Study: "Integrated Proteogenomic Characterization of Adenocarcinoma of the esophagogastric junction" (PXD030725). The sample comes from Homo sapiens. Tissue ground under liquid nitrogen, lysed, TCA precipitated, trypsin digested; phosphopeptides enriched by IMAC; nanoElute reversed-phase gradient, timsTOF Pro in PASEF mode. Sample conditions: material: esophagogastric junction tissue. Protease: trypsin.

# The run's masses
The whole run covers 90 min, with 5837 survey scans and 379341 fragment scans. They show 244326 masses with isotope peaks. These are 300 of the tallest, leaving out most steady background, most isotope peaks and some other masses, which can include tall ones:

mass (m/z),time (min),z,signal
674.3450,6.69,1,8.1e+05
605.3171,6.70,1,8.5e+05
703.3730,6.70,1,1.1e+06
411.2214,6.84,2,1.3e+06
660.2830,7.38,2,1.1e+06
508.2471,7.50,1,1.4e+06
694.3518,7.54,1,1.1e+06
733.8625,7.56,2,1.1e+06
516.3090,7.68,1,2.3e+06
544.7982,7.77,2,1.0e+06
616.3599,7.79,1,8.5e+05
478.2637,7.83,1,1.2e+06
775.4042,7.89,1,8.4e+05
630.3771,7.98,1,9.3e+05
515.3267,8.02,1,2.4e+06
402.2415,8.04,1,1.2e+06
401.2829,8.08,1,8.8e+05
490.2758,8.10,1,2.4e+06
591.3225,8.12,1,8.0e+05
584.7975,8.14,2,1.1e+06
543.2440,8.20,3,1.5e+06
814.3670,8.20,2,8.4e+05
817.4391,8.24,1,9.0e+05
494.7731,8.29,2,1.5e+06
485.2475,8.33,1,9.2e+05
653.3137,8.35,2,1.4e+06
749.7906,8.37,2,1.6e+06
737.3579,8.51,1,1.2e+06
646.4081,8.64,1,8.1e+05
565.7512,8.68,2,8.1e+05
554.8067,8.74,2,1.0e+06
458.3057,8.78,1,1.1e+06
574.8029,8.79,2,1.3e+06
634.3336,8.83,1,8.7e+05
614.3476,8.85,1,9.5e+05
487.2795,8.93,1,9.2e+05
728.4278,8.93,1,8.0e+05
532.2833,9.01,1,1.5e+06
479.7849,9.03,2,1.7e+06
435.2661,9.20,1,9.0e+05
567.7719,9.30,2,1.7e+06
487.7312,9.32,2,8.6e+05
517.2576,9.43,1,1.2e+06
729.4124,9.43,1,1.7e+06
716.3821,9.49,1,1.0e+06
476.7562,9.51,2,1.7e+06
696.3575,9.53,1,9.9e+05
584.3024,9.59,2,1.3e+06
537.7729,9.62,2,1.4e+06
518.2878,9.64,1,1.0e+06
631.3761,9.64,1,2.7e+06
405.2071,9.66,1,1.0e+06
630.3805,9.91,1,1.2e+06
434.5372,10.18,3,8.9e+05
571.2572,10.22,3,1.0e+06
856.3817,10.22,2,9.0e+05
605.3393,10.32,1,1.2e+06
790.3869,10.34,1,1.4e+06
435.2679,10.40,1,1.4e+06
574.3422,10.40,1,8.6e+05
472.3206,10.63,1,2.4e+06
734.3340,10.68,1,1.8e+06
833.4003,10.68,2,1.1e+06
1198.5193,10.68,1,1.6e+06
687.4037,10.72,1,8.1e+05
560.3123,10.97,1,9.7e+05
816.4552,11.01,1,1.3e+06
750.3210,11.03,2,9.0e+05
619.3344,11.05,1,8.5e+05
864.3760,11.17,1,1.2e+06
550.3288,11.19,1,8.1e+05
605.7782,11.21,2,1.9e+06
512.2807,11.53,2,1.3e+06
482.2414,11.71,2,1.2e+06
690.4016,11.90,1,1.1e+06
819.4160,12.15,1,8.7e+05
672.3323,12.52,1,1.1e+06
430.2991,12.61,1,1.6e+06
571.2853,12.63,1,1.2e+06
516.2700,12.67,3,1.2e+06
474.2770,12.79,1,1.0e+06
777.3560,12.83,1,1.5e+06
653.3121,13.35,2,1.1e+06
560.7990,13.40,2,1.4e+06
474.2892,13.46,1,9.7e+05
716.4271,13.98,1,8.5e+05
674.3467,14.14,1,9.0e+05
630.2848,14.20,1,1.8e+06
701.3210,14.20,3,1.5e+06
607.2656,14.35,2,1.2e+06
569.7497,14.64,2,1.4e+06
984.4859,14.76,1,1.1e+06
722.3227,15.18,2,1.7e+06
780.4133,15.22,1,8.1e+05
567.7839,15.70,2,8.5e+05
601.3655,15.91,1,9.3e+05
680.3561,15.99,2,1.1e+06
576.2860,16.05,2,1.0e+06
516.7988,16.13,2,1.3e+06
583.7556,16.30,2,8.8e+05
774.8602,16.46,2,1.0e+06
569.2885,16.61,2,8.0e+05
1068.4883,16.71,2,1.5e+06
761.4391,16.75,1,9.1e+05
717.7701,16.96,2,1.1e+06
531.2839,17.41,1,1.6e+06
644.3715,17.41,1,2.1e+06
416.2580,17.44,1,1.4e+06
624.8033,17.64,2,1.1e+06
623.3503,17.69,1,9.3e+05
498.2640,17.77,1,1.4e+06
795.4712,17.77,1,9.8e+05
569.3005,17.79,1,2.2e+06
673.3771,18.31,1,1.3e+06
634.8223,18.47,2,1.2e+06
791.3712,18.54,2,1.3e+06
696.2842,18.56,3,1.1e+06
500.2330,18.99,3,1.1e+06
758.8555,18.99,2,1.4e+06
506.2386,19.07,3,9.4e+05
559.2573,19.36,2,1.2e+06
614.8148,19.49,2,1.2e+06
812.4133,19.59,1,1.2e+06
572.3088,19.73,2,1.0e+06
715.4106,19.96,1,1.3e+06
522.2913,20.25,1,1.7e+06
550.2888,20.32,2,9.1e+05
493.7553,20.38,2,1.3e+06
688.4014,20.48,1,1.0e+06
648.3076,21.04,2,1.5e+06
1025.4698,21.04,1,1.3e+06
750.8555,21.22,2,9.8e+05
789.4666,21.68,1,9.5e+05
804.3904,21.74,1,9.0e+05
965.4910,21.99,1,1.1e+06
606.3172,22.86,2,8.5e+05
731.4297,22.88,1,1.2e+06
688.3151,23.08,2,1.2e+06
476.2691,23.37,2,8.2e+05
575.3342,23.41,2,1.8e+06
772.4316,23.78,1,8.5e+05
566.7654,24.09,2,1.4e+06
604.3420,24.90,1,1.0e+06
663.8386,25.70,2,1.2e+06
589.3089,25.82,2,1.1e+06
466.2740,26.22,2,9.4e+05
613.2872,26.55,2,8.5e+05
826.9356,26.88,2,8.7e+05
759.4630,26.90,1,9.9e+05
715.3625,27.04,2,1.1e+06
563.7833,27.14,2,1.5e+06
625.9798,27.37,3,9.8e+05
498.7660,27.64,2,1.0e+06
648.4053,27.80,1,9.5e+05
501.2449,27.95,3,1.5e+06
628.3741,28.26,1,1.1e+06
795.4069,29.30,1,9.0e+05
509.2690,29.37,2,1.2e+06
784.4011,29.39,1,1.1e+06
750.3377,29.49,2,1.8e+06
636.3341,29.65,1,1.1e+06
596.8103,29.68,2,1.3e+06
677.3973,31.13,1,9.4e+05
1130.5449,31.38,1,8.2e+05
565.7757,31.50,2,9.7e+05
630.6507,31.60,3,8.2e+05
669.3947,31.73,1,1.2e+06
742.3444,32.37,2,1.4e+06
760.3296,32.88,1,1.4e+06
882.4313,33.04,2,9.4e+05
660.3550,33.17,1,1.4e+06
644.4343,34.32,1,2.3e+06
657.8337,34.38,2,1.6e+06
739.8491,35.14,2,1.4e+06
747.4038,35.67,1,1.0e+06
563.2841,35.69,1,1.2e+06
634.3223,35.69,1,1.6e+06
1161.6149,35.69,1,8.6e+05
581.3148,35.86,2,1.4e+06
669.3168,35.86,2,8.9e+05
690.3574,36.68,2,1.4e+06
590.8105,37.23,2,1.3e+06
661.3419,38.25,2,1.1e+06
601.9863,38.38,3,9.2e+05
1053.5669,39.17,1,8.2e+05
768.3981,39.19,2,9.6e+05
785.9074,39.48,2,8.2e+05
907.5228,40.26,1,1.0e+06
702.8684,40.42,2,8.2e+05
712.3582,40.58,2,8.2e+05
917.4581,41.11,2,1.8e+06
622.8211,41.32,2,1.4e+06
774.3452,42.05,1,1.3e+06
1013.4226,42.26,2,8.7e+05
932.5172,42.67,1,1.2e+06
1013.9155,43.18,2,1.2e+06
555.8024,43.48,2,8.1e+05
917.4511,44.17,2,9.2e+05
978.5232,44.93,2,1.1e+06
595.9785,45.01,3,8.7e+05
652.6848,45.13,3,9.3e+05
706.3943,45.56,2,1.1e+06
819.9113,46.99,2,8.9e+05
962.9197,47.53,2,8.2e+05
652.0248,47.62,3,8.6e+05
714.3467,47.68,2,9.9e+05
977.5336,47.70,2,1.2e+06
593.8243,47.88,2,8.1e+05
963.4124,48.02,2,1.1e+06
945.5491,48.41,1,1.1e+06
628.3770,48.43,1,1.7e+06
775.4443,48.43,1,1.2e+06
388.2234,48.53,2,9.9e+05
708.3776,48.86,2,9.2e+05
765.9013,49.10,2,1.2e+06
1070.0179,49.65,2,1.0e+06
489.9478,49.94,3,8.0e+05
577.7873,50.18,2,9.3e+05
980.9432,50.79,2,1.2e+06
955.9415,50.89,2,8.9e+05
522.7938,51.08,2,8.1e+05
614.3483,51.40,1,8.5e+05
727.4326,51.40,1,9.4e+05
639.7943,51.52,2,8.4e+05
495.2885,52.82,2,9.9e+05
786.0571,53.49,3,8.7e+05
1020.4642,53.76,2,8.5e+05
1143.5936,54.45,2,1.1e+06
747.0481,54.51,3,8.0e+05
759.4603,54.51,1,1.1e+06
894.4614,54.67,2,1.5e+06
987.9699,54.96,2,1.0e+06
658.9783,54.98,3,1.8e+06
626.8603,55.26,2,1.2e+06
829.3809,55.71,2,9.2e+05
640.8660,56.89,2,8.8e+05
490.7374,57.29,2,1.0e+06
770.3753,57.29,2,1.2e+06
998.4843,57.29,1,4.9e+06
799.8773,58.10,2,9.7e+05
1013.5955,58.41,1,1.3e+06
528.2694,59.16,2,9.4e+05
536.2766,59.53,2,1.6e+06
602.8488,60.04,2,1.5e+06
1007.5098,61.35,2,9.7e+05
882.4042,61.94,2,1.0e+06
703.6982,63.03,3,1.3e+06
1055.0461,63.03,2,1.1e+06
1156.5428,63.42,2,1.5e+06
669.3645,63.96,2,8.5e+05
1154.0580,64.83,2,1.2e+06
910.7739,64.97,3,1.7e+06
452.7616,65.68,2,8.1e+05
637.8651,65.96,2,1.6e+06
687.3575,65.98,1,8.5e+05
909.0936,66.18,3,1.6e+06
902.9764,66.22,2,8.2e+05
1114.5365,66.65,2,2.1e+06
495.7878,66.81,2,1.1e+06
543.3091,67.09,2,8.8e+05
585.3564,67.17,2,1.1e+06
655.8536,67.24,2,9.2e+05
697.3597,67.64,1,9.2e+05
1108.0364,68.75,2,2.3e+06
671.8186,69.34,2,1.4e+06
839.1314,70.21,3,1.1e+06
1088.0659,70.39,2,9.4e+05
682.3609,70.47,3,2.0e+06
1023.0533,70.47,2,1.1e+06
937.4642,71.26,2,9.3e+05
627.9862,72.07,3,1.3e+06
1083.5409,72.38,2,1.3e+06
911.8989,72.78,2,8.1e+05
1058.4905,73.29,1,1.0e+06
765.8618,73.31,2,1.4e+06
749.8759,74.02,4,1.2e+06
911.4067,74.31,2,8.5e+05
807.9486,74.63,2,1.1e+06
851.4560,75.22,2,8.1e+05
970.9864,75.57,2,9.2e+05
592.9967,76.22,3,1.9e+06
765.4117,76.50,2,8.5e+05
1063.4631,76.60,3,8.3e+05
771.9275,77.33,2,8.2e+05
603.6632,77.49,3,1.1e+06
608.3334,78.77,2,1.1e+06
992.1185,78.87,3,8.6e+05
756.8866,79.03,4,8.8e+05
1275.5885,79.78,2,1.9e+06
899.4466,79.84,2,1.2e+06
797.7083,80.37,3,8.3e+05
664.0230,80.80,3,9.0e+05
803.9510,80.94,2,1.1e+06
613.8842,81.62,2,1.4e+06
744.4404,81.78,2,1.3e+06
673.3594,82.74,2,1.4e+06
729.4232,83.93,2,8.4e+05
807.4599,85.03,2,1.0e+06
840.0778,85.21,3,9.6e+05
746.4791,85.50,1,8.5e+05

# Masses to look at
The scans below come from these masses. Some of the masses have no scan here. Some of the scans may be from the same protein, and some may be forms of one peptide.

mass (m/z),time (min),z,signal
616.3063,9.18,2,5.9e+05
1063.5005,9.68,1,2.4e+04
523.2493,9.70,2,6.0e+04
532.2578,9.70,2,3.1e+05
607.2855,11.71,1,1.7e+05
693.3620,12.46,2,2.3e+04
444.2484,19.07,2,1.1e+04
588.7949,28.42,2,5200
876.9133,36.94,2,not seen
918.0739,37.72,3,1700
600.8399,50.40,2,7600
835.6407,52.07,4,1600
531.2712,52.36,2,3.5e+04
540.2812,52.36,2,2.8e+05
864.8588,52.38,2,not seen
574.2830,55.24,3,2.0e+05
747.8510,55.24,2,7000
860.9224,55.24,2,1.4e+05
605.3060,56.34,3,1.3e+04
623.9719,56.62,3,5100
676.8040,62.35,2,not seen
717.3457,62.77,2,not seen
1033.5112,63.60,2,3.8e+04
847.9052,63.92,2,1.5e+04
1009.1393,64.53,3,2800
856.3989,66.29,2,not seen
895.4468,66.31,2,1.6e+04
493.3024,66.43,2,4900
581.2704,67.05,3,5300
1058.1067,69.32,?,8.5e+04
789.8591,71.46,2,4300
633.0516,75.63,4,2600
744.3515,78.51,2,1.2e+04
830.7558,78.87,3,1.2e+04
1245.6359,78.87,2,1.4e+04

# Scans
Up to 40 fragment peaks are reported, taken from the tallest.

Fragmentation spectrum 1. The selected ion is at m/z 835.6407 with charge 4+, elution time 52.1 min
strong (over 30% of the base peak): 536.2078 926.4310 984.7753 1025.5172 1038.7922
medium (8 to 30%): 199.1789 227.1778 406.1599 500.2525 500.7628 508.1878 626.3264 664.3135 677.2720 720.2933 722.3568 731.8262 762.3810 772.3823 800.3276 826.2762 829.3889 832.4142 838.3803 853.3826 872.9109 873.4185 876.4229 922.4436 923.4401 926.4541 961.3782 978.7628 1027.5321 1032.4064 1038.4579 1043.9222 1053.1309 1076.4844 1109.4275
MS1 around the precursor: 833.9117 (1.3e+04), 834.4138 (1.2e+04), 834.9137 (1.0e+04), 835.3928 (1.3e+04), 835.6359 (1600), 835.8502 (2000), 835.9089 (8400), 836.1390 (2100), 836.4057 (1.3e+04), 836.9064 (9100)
Hits:
* LIYPTHYTGDDGYVSDTETSVVWNNEHVK | 0.90
Labelled peaks: 1025.5172 y8, 829.3889 y14 2+, 199.1789 a2, 873.4185 y15 2+ isotope, 926.4541 y7, 722.3568 y6-H2O, 1038.4579 y27 3+, 922.4436 y16 2+, 227.1778 b2, 626.3264 y5, 872.9109 y15 2+

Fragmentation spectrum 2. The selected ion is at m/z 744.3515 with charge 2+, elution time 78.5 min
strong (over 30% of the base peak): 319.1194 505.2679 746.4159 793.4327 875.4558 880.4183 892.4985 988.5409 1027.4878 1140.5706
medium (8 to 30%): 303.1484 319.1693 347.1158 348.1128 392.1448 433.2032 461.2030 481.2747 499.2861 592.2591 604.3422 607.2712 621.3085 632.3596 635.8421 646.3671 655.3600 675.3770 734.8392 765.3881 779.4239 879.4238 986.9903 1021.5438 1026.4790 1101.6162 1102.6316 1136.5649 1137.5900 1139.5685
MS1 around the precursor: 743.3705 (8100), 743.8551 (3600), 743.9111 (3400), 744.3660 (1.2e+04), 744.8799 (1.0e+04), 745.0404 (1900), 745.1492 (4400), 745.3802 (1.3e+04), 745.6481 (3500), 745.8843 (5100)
Hits:
* M[Oxidation]GFDEVFMINLR | 0.90
Labelled peaks: 793.4327 y6, 892.4985 y7, 1021.5438 y8, 646.3671 y5, 1136.5649 y9

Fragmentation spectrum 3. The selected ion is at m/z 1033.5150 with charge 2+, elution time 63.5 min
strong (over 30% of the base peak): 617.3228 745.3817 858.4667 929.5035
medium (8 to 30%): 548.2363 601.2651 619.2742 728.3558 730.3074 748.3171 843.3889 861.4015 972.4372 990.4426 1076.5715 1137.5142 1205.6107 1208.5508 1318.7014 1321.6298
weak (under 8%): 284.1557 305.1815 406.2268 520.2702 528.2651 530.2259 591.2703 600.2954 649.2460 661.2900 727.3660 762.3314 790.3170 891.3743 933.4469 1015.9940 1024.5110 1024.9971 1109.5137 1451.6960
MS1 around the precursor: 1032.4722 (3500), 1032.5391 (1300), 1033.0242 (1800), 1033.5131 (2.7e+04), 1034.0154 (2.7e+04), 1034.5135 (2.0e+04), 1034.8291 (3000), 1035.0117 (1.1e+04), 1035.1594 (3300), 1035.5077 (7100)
Hits:
* VTTMDAELEFAIQPNTTGK | 0.99
Labelled peaks: 617.3228 y6, 745.3817 y7, 929.5035 y9, 858.4667 y8, 1076.5715 y10, 748.3171 b7, 861.4015 b8, 990.4426 b9, 1205.6107 y11, 728.3558 y7-NH3, 1208.5508 b11, 619.2742 b6, 1318.7014 y12, 730.3074 b7-H2O, 843.3889 b8-H2O, 972.4372 b9-H2O, 1137.5142 b10, 1321.6298 b12, 601.2651 b6-H2O, 548.2363 b5, 727.3660 y7-H2O, 1024.9971 prec-NH3 2+, 933.4469 y17 2+, 305.1815 y3, 520.2702 y5, 530.2259 b5-H2O, 1109.5137 a10, 600.2954 y6-NH3, 1024.5110 prec-H2O 2+, 406.2268 y4

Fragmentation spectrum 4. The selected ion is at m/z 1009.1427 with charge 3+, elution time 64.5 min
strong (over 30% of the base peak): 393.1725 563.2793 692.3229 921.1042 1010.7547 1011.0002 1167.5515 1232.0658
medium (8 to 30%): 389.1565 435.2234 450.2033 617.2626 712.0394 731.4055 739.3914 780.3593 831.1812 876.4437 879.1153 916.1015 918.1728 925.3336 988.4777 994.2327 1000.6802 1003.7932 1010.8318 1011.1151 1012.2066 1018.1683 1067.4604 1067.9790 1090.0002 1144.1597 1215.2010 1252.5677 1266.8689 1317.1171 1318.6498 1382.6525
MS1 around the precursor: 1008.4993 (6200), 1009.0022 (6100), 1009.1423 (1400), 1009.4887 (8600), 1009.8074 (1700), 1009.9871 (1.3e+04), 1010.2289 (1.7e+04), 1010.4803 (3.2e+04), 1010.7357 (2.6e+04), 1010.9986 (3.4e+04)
Hits:
* TYQGLESLEEVC[Carbamidomethyl]VYHSGVPIFHEGM[Oxidation]K | 0.60
Labelled peaks: 563.2793 b5, 921.1042 y24 3+, 1232.0658 y21 2+, 1167.5515 y20 2+, 692.3229 b6, 393.1725 b3, 1317.1171 y23 2+, 617.2626 y5, 450.2033 b4

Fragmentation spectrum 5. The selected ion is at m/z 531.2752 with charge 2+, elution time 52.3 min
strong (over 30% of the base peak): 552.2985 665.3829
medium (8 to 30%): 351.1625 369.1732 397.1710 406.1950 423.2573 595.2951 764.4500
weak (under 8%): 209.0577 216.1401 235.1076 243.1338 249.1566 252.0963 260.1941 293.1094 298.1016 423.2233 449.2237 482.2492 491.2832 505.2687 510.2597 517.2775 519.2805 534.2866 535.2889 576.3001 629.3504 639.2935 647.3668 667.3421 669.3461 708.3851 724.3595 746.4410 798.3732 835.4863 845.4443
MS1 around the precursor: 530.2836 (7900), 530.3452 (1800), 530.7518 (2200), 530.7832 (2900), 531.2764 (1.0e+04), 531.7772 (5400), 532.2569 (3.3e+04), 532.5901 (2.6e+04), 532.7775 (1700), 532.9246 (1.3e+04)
Hits:
* [Glu->pyro-Glu]-EDAVLEYLK | 0.75
Labelled peaks: 665.3829 y5, 552.2985 y4, 423.2573 y3, 369.1732 a4, 397.1710 b4, 764.4500 y6, 406.1950 int(LEY), 534.2866 y4-H2O, 519.2805 int(LEYL), 835.4863 y7, 243.1338 int(LE), 298.1016 b3, 260.1941 y2, 293.1094 int(EY), 647.3668 y5-H2O, 746.4410 y6-H2O, 639.2935 b6

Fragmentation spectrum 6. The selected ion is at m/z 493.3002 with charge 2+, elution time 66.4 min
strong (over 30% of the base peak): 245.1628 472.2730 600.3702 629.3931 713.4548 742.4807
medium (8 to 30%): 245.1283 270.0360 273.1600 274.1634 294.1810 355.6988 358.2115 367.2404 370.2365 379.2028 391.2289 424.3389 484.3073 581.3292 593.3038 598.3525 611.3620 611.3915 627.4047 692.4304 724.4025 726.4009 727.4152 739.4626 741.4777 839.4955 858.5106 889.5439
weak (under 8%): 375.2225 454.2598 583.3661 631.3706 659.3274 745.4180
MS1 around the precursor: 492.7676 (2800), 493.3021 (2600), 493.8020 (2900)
Hits:
* [Delta:H(2)C(2)]-FVIKPIDK | 0.85
Labelled peaks: 472.2730 y4, 713.4548 y6, 600.3702 y5, 245.1628 a2, 839.4955 b7, 273.1600 b2, 611.3915 b5, 484.3073 prec-H2O 2+, 454.2598 y4-H2O, 375.2225 y3

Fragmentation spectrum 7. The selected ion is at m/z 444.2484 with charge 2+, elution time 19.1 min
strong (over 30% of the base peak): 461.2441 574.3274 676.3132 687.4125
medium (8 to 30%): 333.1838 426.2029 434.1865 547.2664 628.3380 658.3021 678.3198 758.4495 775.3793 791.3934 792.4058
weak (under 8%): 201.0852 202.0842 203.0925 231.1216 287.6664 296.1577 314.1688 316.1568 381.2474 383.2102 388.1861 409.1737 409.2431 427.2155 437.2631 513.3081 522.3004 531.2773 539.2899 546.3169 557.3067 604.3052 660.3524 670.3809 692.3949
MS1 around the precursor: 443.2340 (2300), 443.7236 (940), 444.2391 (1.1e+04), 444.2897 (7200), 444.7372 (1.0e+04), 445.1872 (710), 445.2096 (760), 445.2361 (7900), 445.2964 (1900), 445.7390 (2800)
Hits:
* EALLQASR | 0.99
Labelled peaks: 574.3274 y5, 461.2441 y4, 687.4125 y6, 758.4495 y7, 333.1838 y3, 201.0852 b2, 316.1568 y3-NH3, 314.1688 b3, 296.1577 b3-H2O, 670.3809 y6-NH3, 409.2431 b4-H2O, 557.3067 y5-NH3, 231.1216 y4 2+, 287.6664 y5 2+

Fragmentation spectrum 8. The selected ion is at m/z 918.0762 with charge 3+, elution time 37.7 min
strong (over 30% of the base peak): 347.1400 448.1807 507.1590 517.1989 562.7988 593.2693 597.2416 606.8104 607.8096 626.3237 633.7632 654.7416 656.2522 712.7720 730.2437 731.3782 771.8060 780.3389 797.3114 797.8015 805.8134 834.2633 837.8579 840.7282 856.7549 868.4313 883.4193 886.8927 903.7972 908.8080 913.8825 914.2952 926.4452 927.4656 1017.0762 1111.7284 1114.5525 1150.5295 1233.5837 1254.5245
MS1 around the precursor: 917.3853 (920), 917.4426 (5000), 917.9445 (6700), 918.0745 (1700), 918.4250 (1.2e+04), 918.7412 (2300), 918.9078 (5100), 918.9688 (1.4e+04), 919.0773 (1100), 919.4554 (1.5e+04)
Hits: not identified

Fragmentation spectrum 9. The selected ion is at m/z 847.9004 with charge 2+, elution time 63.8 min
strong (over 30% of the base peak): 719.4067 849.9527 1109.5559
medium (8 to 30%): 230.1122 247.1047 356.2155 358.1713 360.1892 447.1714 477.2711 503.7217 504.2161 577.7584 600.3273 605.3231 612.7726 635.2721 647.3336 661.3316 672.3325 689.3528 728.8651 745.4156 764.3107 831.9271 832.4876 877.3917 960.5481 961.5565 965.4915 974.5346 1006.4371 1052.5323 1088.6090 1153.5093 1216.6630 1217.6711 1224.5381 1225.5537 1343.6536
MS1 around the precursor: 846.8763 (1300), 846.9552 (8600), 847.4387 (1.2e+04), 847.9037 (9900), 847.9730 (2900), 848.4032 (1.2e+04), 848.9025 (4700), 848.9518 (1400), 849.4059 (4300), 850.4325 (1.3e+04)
Hits:
* VTTM[Oxidation]DAELEFAIQPN | 0.99
Labelled peaks: 1006.4371 b9, 230.1122 y2, 764.3107 b7, 1224.5381 b11, 1153.5093 b10, 672.3325 y6-NH3, 877.3917 b8, 689.3528 y6, 358.1713 y3, 635.2721 b6

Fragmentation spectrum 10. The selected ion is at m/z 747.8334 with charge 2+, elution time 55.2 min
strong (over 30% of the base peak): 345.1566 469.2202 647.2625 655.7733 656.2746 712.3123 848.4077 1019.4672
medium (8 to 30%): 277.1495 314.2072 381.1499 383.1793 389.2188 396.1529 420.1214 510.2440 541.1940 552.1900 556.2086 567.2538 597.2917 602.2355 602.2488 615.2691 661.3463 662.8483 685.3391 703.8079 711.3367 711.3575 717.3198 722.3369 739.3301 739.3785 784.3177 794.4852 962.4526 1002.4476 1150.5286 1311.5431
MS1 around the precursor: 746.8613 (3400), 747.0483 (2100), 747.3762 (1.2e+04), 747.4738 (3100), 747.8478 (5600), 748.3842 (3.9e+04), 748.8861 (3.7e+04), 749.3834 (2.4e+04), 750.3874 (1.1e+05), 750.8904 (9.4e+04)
Hits:
* ALC[Carbamidomethyl]MGNHELYMR | 0.99
Labelled peaks: 656.2746 y10 2+ isotope, 1019.4672 y8, 655.7733 y10 2+, 848.4077 y6, 469.2202 y3, 647.2625 b6, 345.1566 b3, 712.3123 y11 2+, 1150.5286 y9, 784.3177 b7, 711.3575 y5, 739.3301 prec-NH3 2+, 381.1499 int(NHE), 567.2538 y9-NH3 2+, 962.4526 y7, 1002.4476 y8-NH3, 510.2440 y8 2+, 703.8079 y11-NH3 2+

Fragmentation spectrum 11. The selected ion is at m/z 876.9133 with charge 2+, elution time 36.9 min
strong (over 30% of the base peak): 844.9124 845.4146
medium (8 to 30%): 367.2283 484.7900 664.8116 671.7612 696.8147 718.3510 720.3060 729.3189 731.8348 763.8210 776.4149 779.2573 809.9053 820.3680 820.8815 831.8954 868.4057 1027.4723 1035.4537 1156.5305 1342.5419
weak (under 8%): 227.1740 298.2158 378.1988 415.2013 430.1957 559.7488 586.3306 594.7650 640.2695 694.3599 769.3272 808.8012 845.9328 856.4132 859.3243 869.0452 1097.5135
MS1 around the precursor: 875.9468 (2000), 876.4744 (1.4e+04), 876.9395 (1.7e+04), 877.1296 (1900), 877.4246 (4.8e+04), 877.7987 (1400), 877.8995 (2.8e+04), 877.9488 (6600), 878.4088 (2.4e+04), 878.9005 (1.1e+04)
Hits:
* ILALC[Carbamidomethyl]M[Oxidation]GNHELYM[Oxidation]R | 0.90
Labelled peaks: 845.4146 prec-CH4SO 2+ isotope, 844.9124 prec-CH4SO 2+, 820.3680 y13 2+, 1035.4537 y8, 763.8210 y12 2+, 868.4057 prec-NH3 2+, 1342.5419 y10, 671.7612 y10 2+, 718.3510 b6, 298.2158 b3, 227.1740 b2

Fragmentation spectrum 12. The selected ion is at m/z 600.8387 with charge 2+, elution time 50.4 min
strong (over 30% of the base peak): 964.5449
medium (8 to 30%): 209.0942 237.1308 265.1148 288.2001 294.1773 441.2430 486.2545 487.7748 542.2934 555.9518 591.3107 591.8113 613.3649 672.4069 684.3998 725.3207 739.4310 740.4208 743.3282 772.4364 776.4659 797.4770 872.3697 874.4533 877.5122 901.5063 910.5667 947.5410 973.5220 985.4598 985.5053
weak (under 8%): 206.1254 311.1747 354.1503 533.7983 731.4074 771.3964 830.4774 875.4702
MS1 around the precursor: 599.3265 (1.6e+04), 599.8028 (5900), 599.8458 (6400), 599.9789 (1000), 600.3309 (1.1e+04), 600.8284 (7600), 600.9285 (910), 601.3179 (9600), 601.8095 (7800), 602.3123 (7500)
Hits:
* VHSTFLIDLR | 0.75
Labelled peaks: 964.5449 y8, 877.5122 y7, 237.1308 b2, 776.4659 y6, 542.2934 y9-H2O 2+, 288.2001 y2

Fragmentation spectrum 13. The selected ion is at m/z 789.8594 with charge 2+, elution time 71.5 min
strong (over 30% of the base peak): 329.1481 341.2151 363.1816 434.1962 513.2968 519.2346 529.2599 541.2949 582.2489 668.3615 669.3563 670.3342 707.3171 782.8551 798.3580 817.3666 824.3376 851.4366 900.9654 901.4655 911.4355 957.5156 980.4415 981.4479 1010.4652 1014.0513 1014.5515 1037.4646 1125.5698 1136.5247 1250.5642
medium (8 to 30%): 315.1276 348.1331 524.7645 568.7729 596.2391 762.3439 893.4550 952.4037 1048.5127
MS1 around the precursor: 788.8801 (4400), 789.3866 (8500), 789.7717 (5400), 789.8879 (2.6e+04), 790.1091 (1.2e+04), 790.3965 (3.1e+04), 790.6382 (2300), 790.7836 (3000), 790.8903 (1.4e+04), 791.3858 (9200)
Hits:
* IAQDLEM[Oxidation]YGVNYF | 0.99
Labelled peaks: 329.1481 y2, 1037.4646 b9, 1250.5642 b11, 513.2968 a5, 1136.5247 b10, 817.3666 b7, 981.4479 b8 isotope, 980.4415 b8, 541.2949 b5, 582.2489 y5-NH3, 670.3342 b6, 762.3439 y6, 315.1276 int(AQD)

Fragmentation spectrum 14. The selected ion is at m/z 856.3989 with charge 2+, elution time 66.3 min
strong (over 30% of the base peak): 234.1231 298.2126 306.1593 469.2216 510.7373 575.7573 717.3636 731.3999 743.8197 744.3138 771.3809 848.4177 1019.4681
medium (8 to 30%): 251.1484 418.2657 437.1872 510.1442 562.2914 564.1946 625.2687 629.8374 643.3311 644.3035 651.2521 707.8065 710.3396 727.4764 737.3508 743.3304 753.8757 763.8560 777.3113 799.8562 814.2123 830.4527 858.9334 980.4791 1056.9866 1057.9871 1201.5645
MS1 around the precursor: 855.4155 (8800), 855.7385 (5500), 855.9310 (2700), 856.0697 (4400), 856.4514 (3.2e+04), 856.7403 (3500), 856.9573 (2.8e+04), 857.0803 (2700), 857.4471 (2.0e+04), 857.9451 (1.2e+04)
Compared with scan 11, this peptide measures about 41.03 Da lighter. The peaks in common include that scan's b3. Moved by the same mass, divided by the ion's charge: scan 11's y10 2+ to 651.2521, y13 2+ to 799.8562.
Hits:
* ILALC[Trioxidation]MGNHELYMR | 0.90
Labelled peaks: 848.4177 y6, 298.2126 b3, 1019.4681 y8, 469.2216 y3, 575.7573 y9 2+, 306.1593 y2, 799.8562 y13 2+, 743.3304 y12 2+, 562.2914 b5, 651.2521 y10 2+, 707.8065 y11 2+

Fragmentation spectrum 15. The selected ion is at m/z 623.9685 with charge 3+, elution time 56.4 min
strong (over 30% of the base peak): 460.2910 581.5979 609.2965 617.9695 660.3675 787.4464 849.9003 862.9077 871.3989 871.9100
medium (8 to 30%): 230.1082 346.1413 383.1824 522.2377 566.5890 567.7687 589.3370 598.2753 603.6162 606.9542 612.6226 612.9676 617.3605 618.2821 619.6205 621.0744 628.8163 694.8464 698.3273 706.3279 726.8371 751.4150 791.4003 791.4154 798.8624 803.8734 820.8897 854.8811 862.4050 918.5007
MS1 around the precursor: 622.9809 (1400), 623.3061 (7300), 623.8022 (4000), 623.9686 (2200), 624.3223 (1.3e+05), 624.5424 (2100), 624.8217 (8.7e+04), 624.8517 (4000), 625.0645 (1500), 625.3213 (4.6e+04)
Hits:
* KTQEQLALEMAELTAR plus a calcium ion in place of two protons (+37.947 Da), site not determined | 0.40
Labelled peaks: 617.9695 prec-H2O 3+, 660.3675 y6, 862.9077 y15-NH3 2+, 871.3989 y15 2+, 460.2910 y4, 820.8897 y14 2+, 791.4154 y7, 803.8734 b14-H2O 2+, 862.4050 y15-H2O 2+, 589.3370 y5

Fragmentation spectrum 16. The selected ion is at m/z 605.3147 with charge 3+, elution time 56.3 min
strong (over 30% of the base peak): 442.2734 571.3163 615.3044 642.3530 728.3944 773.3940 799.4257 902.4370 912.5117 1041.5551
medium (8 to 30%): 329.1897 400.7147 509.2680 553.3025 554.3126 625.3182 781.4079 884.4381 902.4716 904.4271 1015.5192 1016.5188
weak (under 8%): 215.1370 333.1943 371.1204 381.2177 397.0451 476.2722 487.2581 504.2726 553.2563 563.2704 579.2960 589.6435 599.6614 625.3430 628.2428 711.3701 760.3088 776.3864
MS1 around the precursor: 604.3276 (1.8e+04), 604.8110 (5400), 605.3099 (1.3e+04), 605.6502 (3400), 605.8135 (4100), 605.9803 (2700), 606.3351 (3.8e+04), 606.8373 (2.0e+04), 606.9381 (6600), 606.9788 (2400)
Hits:
* KTQEQLALEMAELT[Dehydrated]AR | 0.85
Labelled peaks: 642.3530 y6, 799.4257 b7, 773.3940 y7, 571.3163 y5, 912.5117 b8, 1041.5551 b9, 615.3044 b5, 442.2734 y4, 902.4370 y8, 728.3944 b6, 553.3025 y5-H2O, 1016.5188 y9 isotope, 1015.5192 y9, 329.1897 y3, 781.4079 b7-H2O, 711.3701 b6-NH3, 776.3864 b14-NH3 2+

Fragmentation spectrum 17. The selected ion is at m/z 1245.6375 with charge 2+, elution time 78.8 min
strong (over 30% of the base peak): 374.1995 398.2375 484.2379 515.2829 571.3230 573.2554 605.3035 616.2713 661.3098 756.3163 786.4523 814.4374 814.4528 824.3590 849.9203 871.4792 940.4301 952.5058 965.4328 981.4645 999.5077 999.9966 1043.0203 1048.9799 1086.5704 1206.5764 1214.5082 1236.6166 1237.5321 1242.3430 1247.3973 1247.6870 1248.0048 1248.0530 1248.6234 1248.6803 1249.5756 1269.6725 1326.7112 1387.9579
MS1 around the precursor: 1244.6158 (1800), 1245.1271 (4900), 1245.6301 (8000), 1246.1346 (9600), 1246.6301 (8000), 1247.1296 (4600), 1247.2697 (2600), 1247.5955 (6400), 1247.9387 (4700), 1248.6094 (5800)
Hits:
* KGSELWLGVDALGLNIYEQNDR | 0.90
Labelled peaks: 814.4528 b7, 515.2829 b5, 1269.6725 b12, 786.4523 a7, 1236.6166 prec-H2O 2+, 871.4792 b8, 824.3590 y6, 1326.7112 b13

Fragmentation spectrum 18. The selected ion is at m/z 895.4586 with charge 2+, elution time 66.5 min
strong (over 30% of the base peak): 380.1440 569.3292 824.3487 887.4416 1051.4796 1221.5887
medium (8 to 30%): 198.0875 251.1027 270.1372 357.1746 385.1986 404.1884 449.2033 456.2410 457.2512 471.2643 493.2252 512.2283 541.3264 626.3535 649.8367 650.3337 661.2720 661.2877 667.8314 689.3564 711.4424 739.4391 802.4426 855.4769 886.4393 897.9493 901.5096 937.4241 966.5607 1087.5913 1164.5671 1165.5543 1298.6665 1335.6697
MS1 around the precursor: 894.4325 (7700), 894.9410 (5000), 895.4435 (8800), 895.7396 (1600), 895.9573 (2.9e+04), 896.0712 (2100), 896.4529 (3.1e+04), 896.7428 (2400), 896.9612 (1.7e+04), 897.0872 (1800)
Hits:
* LGVDALGLNIYEQNDR | 0.99
Labelled peaks: 824.3487 y6, 1221.5887 y10, 1051.4796 y8, 569.3292 b6, 456.2410 b5, 937.4241 y7, 626.3535 b7, 966.5607 b10, 661.2877 y5, 886.4393 prec-H2O 2+, 1164.5671 y9, 711.4424 a8, 404.1884 y3, 667.8314 y11 2+, 739.4391 b8, 357.1746 int(DALG)

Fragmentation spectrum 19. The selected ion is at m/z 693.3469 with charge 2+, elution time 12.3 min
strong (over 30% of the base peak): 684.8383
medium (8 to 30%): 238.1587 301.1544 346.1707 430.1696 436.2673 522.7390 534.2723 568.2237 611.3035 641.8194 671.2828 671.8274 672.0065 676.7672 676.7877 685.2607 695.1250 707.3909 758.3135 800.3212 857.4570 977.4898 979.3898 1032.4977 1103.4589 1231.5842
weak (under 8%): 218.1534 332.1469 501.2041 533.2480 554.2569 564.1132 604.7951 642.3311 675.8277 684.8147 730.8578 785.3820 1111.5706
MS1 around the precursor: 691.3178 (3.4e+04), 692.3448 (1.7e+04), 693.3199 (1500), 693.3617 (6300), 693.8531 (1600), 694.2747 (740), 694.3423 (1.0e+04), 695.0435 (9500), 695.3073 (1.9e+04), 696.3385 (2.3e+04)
Hits: unassigned

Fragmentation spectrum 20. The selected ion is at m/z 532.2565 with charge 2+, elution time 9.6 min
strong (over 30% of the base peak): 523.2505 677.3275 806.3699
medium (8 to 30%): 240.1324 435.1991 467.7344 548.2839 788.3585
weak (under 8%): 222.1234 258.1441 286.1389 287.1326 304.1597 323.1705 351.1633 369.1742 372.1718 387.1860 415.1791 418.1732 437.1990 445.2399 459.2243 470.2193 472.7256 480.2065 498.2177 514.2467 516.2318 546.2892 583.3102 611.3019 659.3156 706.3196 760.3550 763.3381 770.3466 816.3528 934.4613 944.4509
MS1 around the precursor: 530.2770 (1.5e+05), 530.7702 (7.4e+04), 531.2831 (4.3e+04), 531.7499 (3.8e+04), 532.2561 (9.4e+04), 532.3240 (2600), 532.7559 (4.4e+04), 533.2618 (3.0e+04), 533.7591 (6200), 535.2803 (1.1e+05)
Hits:
* EKEELMER | 0.99
Labelled peaks: 806.3699 y6, 677.3275 y5, 523.2505 prec-H2O 2+, 548.2839 y4, 435.1991 y3, 467.7344 y7 2+, 788.3585 y6-H2O, 240.1324 b2-H2O, 369.1742 b3-H2O, 498.2177 b4-H2O, 387.1860 b3, 659.3156 y5-H2O, 611.3019 b5-H2O, 459.2243 y7-NH3 2+, 304.1597 y2, 934.4613 y7, 418.1732 y3-NH3, 516.2318 b4, 258.1441 b2, 372.1718 b6-NH3 2+, 287.1326 y2-NH3, 760.3550 b6
Probable second peptide in the scan: ADIGC[Carbamidomethyl]TPGSGK (2+, m/z 531.74): 445.2399 y5, 546.2892 y6, 706.3196 y7, 763.3381 y8

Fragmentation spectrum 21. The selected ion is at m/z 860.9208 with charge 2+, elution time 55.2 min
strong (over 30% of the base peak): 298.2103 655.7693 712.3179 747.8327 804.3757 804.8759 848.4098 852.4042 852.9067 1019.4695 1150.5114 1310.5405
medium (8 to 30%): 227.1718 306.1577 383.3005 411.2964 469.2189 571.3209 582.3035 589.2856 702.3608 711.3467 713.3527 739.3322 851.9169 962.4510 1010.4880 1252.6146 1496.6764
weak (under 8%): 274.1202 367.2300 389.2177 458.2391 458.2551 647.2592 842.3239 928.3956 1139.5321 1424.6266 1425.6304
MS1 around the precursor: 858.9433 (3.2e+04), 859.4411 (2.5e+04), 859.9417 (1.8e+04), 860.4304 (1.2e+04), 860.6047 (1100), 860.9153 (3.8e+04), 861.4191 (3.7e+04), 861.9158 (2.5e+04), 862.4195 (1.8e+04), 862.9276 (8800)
Compared with scan 14, this peptide measures about 9.04 Da heavier. Recurring here: scan 14's b3, y2, y3, y6 and y8. Shifted by that mass, divided by the ion's charge: that scan's b5 to 571.3209, y10 2+ to 655.7693, y11 2+ to 712.3179, y13 2+ to 804.3757.
Hits:
* ILALC[Carbamidomethyl]MGNHELYMR | 0.99
Labelled peaks: 747.8327 y12 2+, 804.8759 y13 2+ isotope, 1019.4695 y8, 298.2103 b3, 712.3179 y11 2+, 1310.5405 y10, 804.3757 y13 2+, 1150.5114 y9, 852.9067 prec-NH3 2+ isotope, 655.7693 y10 2+, 848.4098 y6, 852.4042 prec-NH3 2+, 469.2189 y3, 582.3035 y4, 962.4510 y7, 227.1718 b2, 711.3467 y5, 383.3005 a4, 411.2964 b4, 1010.4880 b9, 571.3209 b5, 1252.6146 b11, 851.9169 prec-H2O 2+, 702.3608 b6, 739.3322 y12-NH3 2+, 306.1577 y2, 274.1202 int(LC[Carbamidomethyl]), 1139.5321 b10, 458.2391 int(LALC[Carbamidomethyl]), 647.2592 y10-NH3 2+

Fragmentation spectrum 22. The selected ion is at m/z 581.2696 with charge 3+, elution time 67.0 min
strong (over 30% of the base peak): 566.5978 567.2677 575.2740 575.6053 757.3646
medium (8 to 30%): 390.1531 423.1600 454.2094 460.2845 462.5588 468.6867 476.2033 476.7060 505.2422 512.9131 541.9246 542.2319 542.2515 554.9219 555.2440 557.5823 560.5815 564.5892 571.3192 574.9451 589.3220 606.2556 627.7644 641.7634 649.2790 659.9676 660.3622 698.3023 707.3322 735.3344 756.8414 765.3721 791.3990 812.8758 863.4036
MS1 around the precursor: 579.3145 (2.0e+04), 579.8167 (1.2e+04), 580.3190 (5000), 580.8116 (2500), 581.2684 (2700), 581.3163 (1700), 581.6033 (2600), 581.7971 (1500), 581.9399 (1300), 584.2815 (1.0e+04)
Hits:
* TQEQLALEMAELTAR with a calcium ion in place of two protons (+37.947 Da) (unlocalised) | 0.40
Labelled peaks: 575.6053 prec-NH3 3+, 575.2740 prec-H2O 3+, 791.3990 y7, 756.8414 y13 2+, 660.3622 y6, 460.2845 y4, 589.3220 y5, 571.3192 y5-H2O

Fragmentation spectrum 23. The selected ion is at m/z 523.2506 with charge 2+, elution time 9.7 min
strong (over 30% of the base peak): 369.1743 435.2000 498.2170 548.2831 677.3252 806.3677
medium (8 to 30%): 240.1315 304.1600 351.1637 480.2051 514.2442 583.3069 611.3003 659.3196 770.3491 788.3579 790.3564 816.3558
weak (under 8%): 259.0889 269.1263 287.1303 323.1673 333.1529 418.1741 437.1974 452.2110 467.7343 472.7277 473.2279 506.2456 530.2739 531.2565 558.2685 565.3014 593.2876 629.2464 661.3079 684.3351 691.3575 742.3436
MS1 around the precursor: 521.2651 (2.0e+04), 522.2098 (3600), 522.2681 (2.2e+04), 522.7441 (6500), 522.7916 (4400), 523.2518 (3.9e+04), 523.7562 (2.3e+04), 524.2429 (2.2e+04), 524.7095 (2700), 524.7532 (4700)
Against scan 20, the neutral mass is about 18.01 Da lighter. Recurring here: that scan's y2, y3, y4, y5, y6 and y7 2+. Moved by the same mass: scan 20's b2 to 240.1315, b3 to 369.1743, b4 to 498.2170, b6 to 742.3436.
Hits:
* [Glu->pyro-Glu]-EKEELMER | 0.90
Labelled peaks: 806.3677 y6, 677.3252 y5, 548.2831 y4, 435.2000 y3, 498.2170 b4, 369.1743 b3, 788.3579 y6-H2O, 514.2442 prec-H2O 2+, 659.3196 y5-H2O, 351.1637 b3-H2O, 304.1600 y2, 611.3003 b5, 240.1315 b2, 583.3069 a5, 480.2051 b4-H2O, 418.1741 y3-NH3, 742.3436 b6, 259.0889 int(EE), 531.2565 y4-NH3, 467.7343 y7 2+, 287.1303 y2-NH3, 530.2739 y4-H2O, 593.2876 b5-H2O

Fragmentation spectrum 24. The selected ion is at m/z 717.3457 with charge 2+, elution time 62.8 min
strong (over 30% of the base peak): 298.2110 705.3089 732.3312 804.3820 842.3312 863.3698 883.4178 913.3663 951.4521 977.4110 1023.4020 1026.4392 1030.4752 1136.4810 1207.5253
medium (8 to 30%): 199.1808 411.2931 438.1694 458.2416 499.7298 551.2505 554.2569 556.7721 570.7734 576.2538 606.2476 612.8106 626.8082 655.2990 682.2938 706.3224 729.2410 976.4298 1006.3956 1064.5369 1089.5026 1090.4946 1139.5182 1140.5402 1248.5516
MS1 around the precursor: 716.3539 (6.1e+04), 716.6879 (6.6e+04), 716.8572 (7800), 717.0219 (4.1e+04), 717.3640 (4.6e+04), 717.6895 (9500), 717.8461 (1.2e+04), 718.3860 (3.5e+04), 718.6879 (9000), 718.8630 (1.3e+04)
Against scan 21, the neutral mass is about 287.15 Da lighter. Shared peaks include scan 21's b3, b4 and b10. Shifted by that mass: scan 21's y8 to 732.3312 (y6 here), y9 to 863.3698 (y7 here), y10 to 1023.4020 (y8 here).
Hits:
* ILALC[Carbamidomethyl]MGNHELY | 0.99
Labelled peaks: 1023.4020 y8, 1207.5253 y10, 1136.4810 y9, 732.3312 y6, 863.3698 y7, 298.2110 b3, 438.1694 int(GNHE), 199.1808 a2, 411.2931 b4, 458.2416 int(LALC[Carbamidomethyl]), 626.8082 b11 2+, 1139.5182 b10

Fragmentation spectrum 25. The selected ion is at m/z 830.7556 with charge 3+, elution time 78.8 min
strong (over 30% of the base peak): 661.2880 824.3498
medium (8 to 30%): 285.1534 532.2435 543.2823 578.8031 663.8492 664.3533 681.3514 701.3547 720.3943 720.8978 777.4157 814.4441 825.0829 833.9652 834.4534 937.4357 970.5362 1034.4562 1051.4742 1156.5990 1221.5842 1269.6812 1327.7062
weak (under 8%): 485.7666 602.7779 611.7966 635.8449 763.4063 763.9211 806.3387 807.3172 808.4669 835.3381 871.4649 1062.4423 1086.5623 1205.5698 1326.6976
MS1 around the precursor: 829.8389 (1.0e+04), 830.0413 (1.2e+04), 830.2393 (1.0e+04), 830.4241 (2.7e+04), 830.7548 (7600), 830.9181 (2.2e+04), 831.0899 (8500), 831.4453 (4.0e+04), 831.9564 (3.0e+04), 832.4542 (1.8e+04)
Same neutral mass as scan 17, in a different charge state and at about the same time. The peaks in common include scan 17's b7, b8, b12, b13 and y6.
Hits:
* KGSELWLGVDALGLNIYEQNDR | 0.99
Labelled peaks: 824.3498 y6, 661.2880 y5, 664.3533 b13 2+ isotope, 1051.4742 y8, 663.8492 b13 2+, 937.4357 y7, 578.8031 b11 2+, 814.4441 b7, 1156.5990 b11, 532.2435 y4, 777.4157 b15 2+, 720.8978 b14 2+ isotope, 825.0829 prec-NH3 3+, 1221.5842 y10, 543.2823 b10 2+, 833.9652 b16 2+, 720.3943 b14 2+, 1269.6812 b12, 970.5362 b9, 285.1534 int(GLN), 701.3547 b6, 1034.4562 y8-NH3, 806.3387 y6-H2O, 485.7666 b9 2+, 602.7779 y10-NH3 2+, 1326.6976 b13, 871.4649 b8, 807.3172 y6-NH3

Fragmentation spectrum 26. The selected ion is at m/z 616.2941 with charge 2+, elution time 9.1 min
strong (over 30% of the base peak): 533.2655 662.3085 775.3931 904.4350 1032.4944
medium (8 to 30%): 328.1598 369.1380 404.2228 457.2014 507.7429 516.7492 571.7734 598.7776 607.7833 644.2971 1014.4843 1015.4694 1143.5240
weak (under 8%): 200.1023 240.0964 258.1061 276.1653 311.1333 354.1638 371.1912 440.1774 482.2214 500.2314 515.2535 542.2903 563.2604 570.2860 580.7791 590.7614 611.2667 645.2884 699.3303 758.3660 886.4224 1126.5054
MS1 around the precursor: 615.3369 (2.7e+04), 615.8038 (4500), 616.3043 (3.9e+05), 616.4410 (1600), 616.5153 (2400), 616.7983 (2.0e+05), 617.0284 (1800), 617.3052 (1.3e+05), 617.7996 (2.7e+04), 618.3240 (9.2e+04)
Hits:
* AQQELEEQTR | 0.99
Labelled peaks: 1032.4944 y8, 662.3085 y5, 904.4350 y7, 775.3931 y6, 533.2655 y4, 507.7429 y8-H2O 2+, 1015.4694 y8-NH3, 571.7734 y9-H2O 2+, 404.2228 y3, 457.2014 b4, 1143.5240 y9-NH3, 328.1598 b3, 607.7833 prec-NH3 2+, 644.2971 y5-H2O, 516.7492 y8 2+, 1014.4843 y8-H2O, 440.1774 b4-NH3, 886.4224 y7-H2O, 570.2860 b5, 200.1023 b2, 258.1061 int(QE), 311.1333 b3-NH3, 276.1653 y2, 580.7791 y9 2+, 240.0964 int(QE-H2O), 758.3660 y6-NH3, 371.1912 int(QEL), 515.2535 y4-H2O, 500.2314 int(QELE), 699.3303 b6, 542.2903 a5

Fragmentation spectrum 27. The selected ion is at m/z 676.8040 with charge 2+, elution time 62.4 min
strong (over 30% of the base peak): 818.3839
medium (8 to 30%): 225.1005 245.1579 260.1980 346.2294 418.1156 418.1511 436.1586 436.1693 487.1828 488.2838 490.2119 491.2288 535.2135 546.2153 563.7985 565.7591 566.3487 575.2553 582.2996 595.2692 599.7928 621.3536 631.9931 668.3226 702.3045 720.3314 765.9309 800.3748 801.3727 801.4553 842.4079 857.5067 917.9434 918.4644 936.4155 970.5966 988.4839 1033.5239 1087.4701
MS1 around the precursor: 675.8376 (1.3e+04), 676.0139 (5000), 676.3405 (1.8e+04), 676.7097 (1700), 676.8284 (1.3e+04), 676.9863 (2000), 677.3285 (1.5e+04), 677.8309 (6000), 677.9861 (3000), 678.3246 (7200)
Hits:
* GC[Carbamidomethyl]FAVPMVHSTF | 0.85
Labelled peaks: 818.3839 y7, 436.1693 b4, 988.4839 y9, 491.2288 y4, 418.1511 b4-H2O, 800.3748 y7-H2O

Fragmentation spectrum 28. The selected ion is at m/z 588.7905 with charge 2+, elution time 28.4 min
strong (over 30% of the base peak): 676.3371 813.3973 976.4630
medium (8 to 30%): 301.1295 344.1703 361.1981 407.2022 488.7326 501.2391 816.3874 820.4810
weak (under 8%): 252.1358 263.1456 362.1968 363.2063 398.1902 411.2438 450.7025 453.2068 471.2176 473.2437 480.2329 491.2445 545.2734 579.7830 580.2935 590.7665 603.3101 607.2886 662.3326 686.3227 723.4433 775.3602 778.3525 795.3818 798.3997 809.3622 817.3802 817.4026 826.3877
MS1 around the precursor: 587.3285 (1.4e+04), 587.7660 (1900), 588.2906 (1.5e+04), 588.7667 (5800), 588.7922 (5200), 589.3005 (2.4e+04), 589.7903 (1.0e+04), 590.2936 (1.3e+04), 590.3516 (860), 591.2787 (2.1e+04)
Hits:
* SLYHSVEWR | 0.99
Labelled peaks: 676.3371 y5, 813.3973 y6, 976.4630 y7, 361.1981 y2, 488.7326 y7 2+, 407.2022 y6 2+, 816.3874 b7, 501.2391 b4, 344.1703 b6 2+, 301.1295 int(YH), 579.7830 prec-H2O 2+, 545.2734 y8 2+, 453.2068 int(HSVE), 795.3818 y6-H2O

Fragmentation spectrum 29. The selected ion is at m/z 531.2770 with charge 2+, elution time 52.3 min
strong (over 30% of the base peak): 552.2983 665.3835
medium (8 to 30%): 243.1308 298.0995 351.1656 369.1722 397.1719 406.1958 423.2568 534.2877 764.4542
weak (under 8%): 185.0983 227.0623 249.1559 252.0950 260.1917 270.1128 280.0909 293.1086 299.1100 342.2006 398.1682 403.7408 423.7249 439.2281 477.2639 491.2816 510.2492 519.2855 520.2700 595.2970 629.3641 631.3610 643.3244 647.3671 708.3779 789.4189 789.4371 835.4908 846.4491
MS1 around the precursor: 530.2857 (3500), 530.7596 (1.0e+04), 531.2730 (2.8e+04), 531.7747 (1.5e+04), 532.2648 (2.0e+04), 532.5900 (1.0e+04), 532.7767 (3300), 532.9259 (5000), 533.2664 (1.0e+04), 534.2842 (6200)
Hits:
* ED[Dehydrated]AVLEYLK | 0.60
* E[Dehydrated]DAVLEYLK | 0.30
Localization is not certain.
Labelled peaks (first sequence): 665.3835 y5, 552.2983 y4, 406.1958 int(LEY), 423.2568 y3, 369.1722 a4, 764.4542 y6, 397.1719 b4, 243.1308 int(LE), 534.2877 y4-H2O, 298.0995 b3, 835.4908 y7, 260.1917 y2, 647.3671 y5-H2O, 510.2492 b5, 342.2006 int(VLE), 293.1086 int(EY), 270.1128 a3, 280.0909 b3-H2O, 227.0623 b2

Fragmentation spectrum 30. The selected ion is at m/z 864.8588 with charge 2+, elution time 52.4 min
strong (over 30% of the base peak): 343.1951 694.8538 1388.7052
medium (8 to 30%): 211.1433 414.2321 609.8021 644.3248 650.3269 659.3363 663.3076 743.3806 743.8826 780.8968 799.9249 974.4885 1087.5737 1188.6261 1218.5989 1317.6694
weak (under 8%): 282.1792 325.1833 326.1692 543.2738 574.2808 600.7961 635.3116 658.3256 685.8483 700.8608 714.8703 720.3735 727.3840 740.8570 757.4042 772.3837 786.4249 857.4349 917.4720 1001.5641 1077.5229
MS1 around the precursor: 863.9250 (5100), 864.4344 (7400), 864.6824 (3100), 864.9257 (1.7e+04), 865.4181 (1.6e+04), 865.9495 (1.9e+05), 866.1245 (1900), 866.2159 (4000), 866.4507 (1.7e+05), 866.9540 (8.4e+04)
Hits:
* SNFWC[Carbamidomethyl]GMTSQGYYK | 0.60
Labelled peaks: 658.3256 y5

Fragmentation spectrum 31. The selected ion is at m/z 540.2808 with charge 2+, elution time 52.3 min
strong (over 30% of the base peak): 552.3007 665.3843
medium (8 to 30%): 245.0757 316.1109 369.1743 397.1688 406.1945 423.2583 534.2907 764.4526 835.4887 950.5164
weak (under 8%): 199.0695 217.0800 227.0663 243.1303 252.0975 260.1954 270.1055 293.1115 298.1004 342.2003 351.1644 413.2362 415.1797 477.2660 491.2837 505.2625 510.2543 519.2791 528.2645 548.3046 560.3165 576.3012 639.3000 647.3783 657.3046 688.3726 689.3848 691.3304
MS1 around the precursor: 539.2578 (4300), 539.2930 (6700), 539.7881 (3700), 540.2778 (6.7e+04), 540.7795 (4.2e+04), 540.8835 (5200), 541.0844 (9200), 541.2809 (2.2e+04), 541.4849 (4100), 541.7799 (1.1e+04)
Hits:
* EDAVLEYLK | 0.99
Labelled peaks: 665.3843 y5, 552.3007 y4, 764.4526 y6, 835.4887 y7, 423.2583 y3, 406.1945 int(LEY), 950.5164 y8, 316.1109 b3, 534.2907 y4-H2O, 245.0757 b2, 397.1688 b4-H2O, 260.1954 y2, 413.2362 int(AVLE), 298.1004 b3-H2O, 519.2791 int(LEYL), 505.2625 int(VLEY), 227.0663 b2-H2O, 528.2645 b5, 342.2003 int(VLE), 510.2543 b5-H2O, 639.3000 b6-H2O, 647.3783 y5-H2O, 217.0800 a2, 293.1115 int(EY), 415.1797 b4, 657.3046 b6

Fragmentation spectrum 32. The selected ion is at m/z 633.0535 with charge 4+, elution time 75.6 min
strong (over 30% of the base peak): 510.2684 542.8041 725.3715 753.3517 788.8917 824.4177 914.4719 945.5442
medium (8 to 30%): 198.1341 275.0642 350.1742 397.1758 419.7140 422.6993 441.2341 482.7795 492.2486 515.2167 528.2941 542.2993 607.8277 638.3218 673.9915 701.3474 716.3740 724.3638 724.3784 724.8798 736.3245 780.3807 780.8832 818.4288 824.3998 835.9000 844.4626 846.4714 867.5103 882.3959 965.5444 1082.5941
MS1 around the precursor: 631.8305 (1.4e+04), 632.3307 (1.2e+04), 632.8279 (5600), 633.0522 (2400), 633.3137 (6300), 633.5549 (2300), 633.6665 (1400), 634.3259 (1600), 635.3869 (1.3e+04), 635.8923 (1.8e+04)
Hits:
* AHSTLQDEAESFMHVQLEVMVK | 0.90
Labelled peaks: 753.3517 b7, 824.4177 y14 2+, 510.2684 b5, 788.8917 y13 2+, 945.5442 y8, 638.3218 b6, 397.1758 b4, 882.3959 b8, 736.3245 b7-NH3, 1082.5941 y9, 780.8832 y13-NH3 2+ isotope, 780.3807 y13-NH3 2+, 724.3784 y12 2+, 673.9915 y17 3+, 846.4714 y7, 492.2486 b5-H2O

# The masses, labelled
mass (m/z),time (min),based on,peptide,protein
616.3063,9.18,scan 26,AQQELEEQTR,MSN
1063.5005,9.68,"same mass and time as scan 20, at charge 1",EKEELMER,MSN (or a close relative)
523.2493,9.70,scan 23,[Glu->pyro-Glu]-EKEELMER,MSN (or a close relative)
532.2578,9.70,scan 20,EKEELMER,MSN (or a close relative)
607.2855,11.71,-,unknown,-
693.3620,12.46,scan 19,unknown,-
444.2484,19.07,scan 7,EALLQASR,MSN
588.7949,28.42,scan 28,SLYHSVEWR,COLGALT1
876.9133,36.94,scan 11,ILALC[Carbamidomethyl]M[Oxidation]GNHELYM[Oxidation]R,MSN (or a close relative)
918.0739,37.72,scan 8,unknown,-
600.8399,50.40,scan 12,VHSTFLIDLR (uncertain),"COLGALT1 (or a close relative), if the peptide is right"
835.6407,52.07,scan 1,LIYPTHYTGDDGYVSDTETSVVWNNEHVK,COLGALT1
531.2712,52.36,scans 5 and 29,[Glu->pyro-Glu]-EDAVLEYLK (uncertain),"MSN, if the peptide is right"
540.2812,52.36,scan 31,EDAVLEYLK,MSN
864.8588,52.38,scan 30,SNFWC[Carbamidomethyl]GMTSQGYYK (uncertain),"COLGALT1, if the peptide is right"
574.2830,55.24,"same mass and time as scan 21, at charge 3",ILALC[Carbamidomethyl]MGNHELYMR,MSN (or a close relative)
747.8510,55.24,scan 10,ALC[Carbamidomethyl]MGNHELYMR,MSN (or a close relative)
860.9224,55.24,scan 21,ILALC[Carbamidomethyl]MGNHELYMR,MSN (or a close relative)
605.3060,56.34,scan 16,KTQEQLALEMAELT[Dehydrated]AR,MSN
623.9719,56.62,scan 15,"KTQEQLALEMAELTAR plus a calcium ion in place of two protons (+37.947 Da), site not determined (only a guess)","MSN, if the peptide is right"
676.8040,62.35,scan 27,GC[Carbamidomethyl]FAVPMVHSTF,COLGALT1
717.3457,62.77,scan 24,ILALC[Carbamidomethyl]MGNHELY,MSN (or a close relative)
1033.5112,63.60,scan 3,VTTMDAELEFAIQPNTTGK,MSN (or a close relative)
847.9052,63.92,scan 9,VTTM[Oxidation]DAELEFAIQPN,MSN (or a close relative)
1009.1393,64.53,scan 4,TYQGLESLEEVC[Carbamidomethyl]VYHSGVPIFHEGM[Oxidation]K (uncertain),"CHORDC1, if the peptide is right"
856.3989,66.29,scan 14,ILALC[Trioxidation]MGNHELYMR,MSN (or a close relative)
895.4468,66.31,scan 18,LGVDALGLNIYEQNDR,MSN
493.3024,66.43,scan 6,[Delta:H(2)C(2)]-FVIKPIDK,MSN (or a close relative)
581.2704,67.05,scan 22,TQEQLALEMAELTAR with a calcium ion in place of two protons (+37.947 Da) (unlocalised) (only a guess),"MSN, if the peptide is right"
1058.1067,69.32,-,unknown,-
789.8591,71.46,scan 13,IAQDLEM[Oxidation]YGVNYF,MSN (or a close relative)
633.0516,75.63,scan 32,AHSTLQDEAESFMHVQLEVMVK,COLGALT1
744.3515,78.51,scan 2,M[Oxidation]GFDEVFMINLR,COLGALT1
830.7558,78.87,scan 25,KGSELWLGVDALGLNIYEQNDR,MSN
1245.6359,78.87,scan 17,KGSELWLGVDALGLNIYEQNDR,MSN

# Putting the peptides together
- Scans 1, 2, 27, 28 and 32: 5 peptides of Procollagen galactosyltransferase 1 (COLGALT1, Q8NBJ5). These scans cover residues 110-118, 227-238, 297-318, 338-349 and 555-583 of its 622 residues. Scans 12 and 30 may belong here too.
- Scans 3, 6, 7, 9, 10, 11, 13, 14, 16, 17, 18, 20, 21, 23, 24, 25, 26, 29 and 31: 14 peptides of Moesin (MSN, P26038). These scans cover residues 9-27, 185-206, 212-233, 255-262, 280-293, 343-350, 361-370, 401-408 and 412-427 of its 577 residues. 8 of the peptides could also come from a close relative. Scans 5, 15 and 22 may belong here too.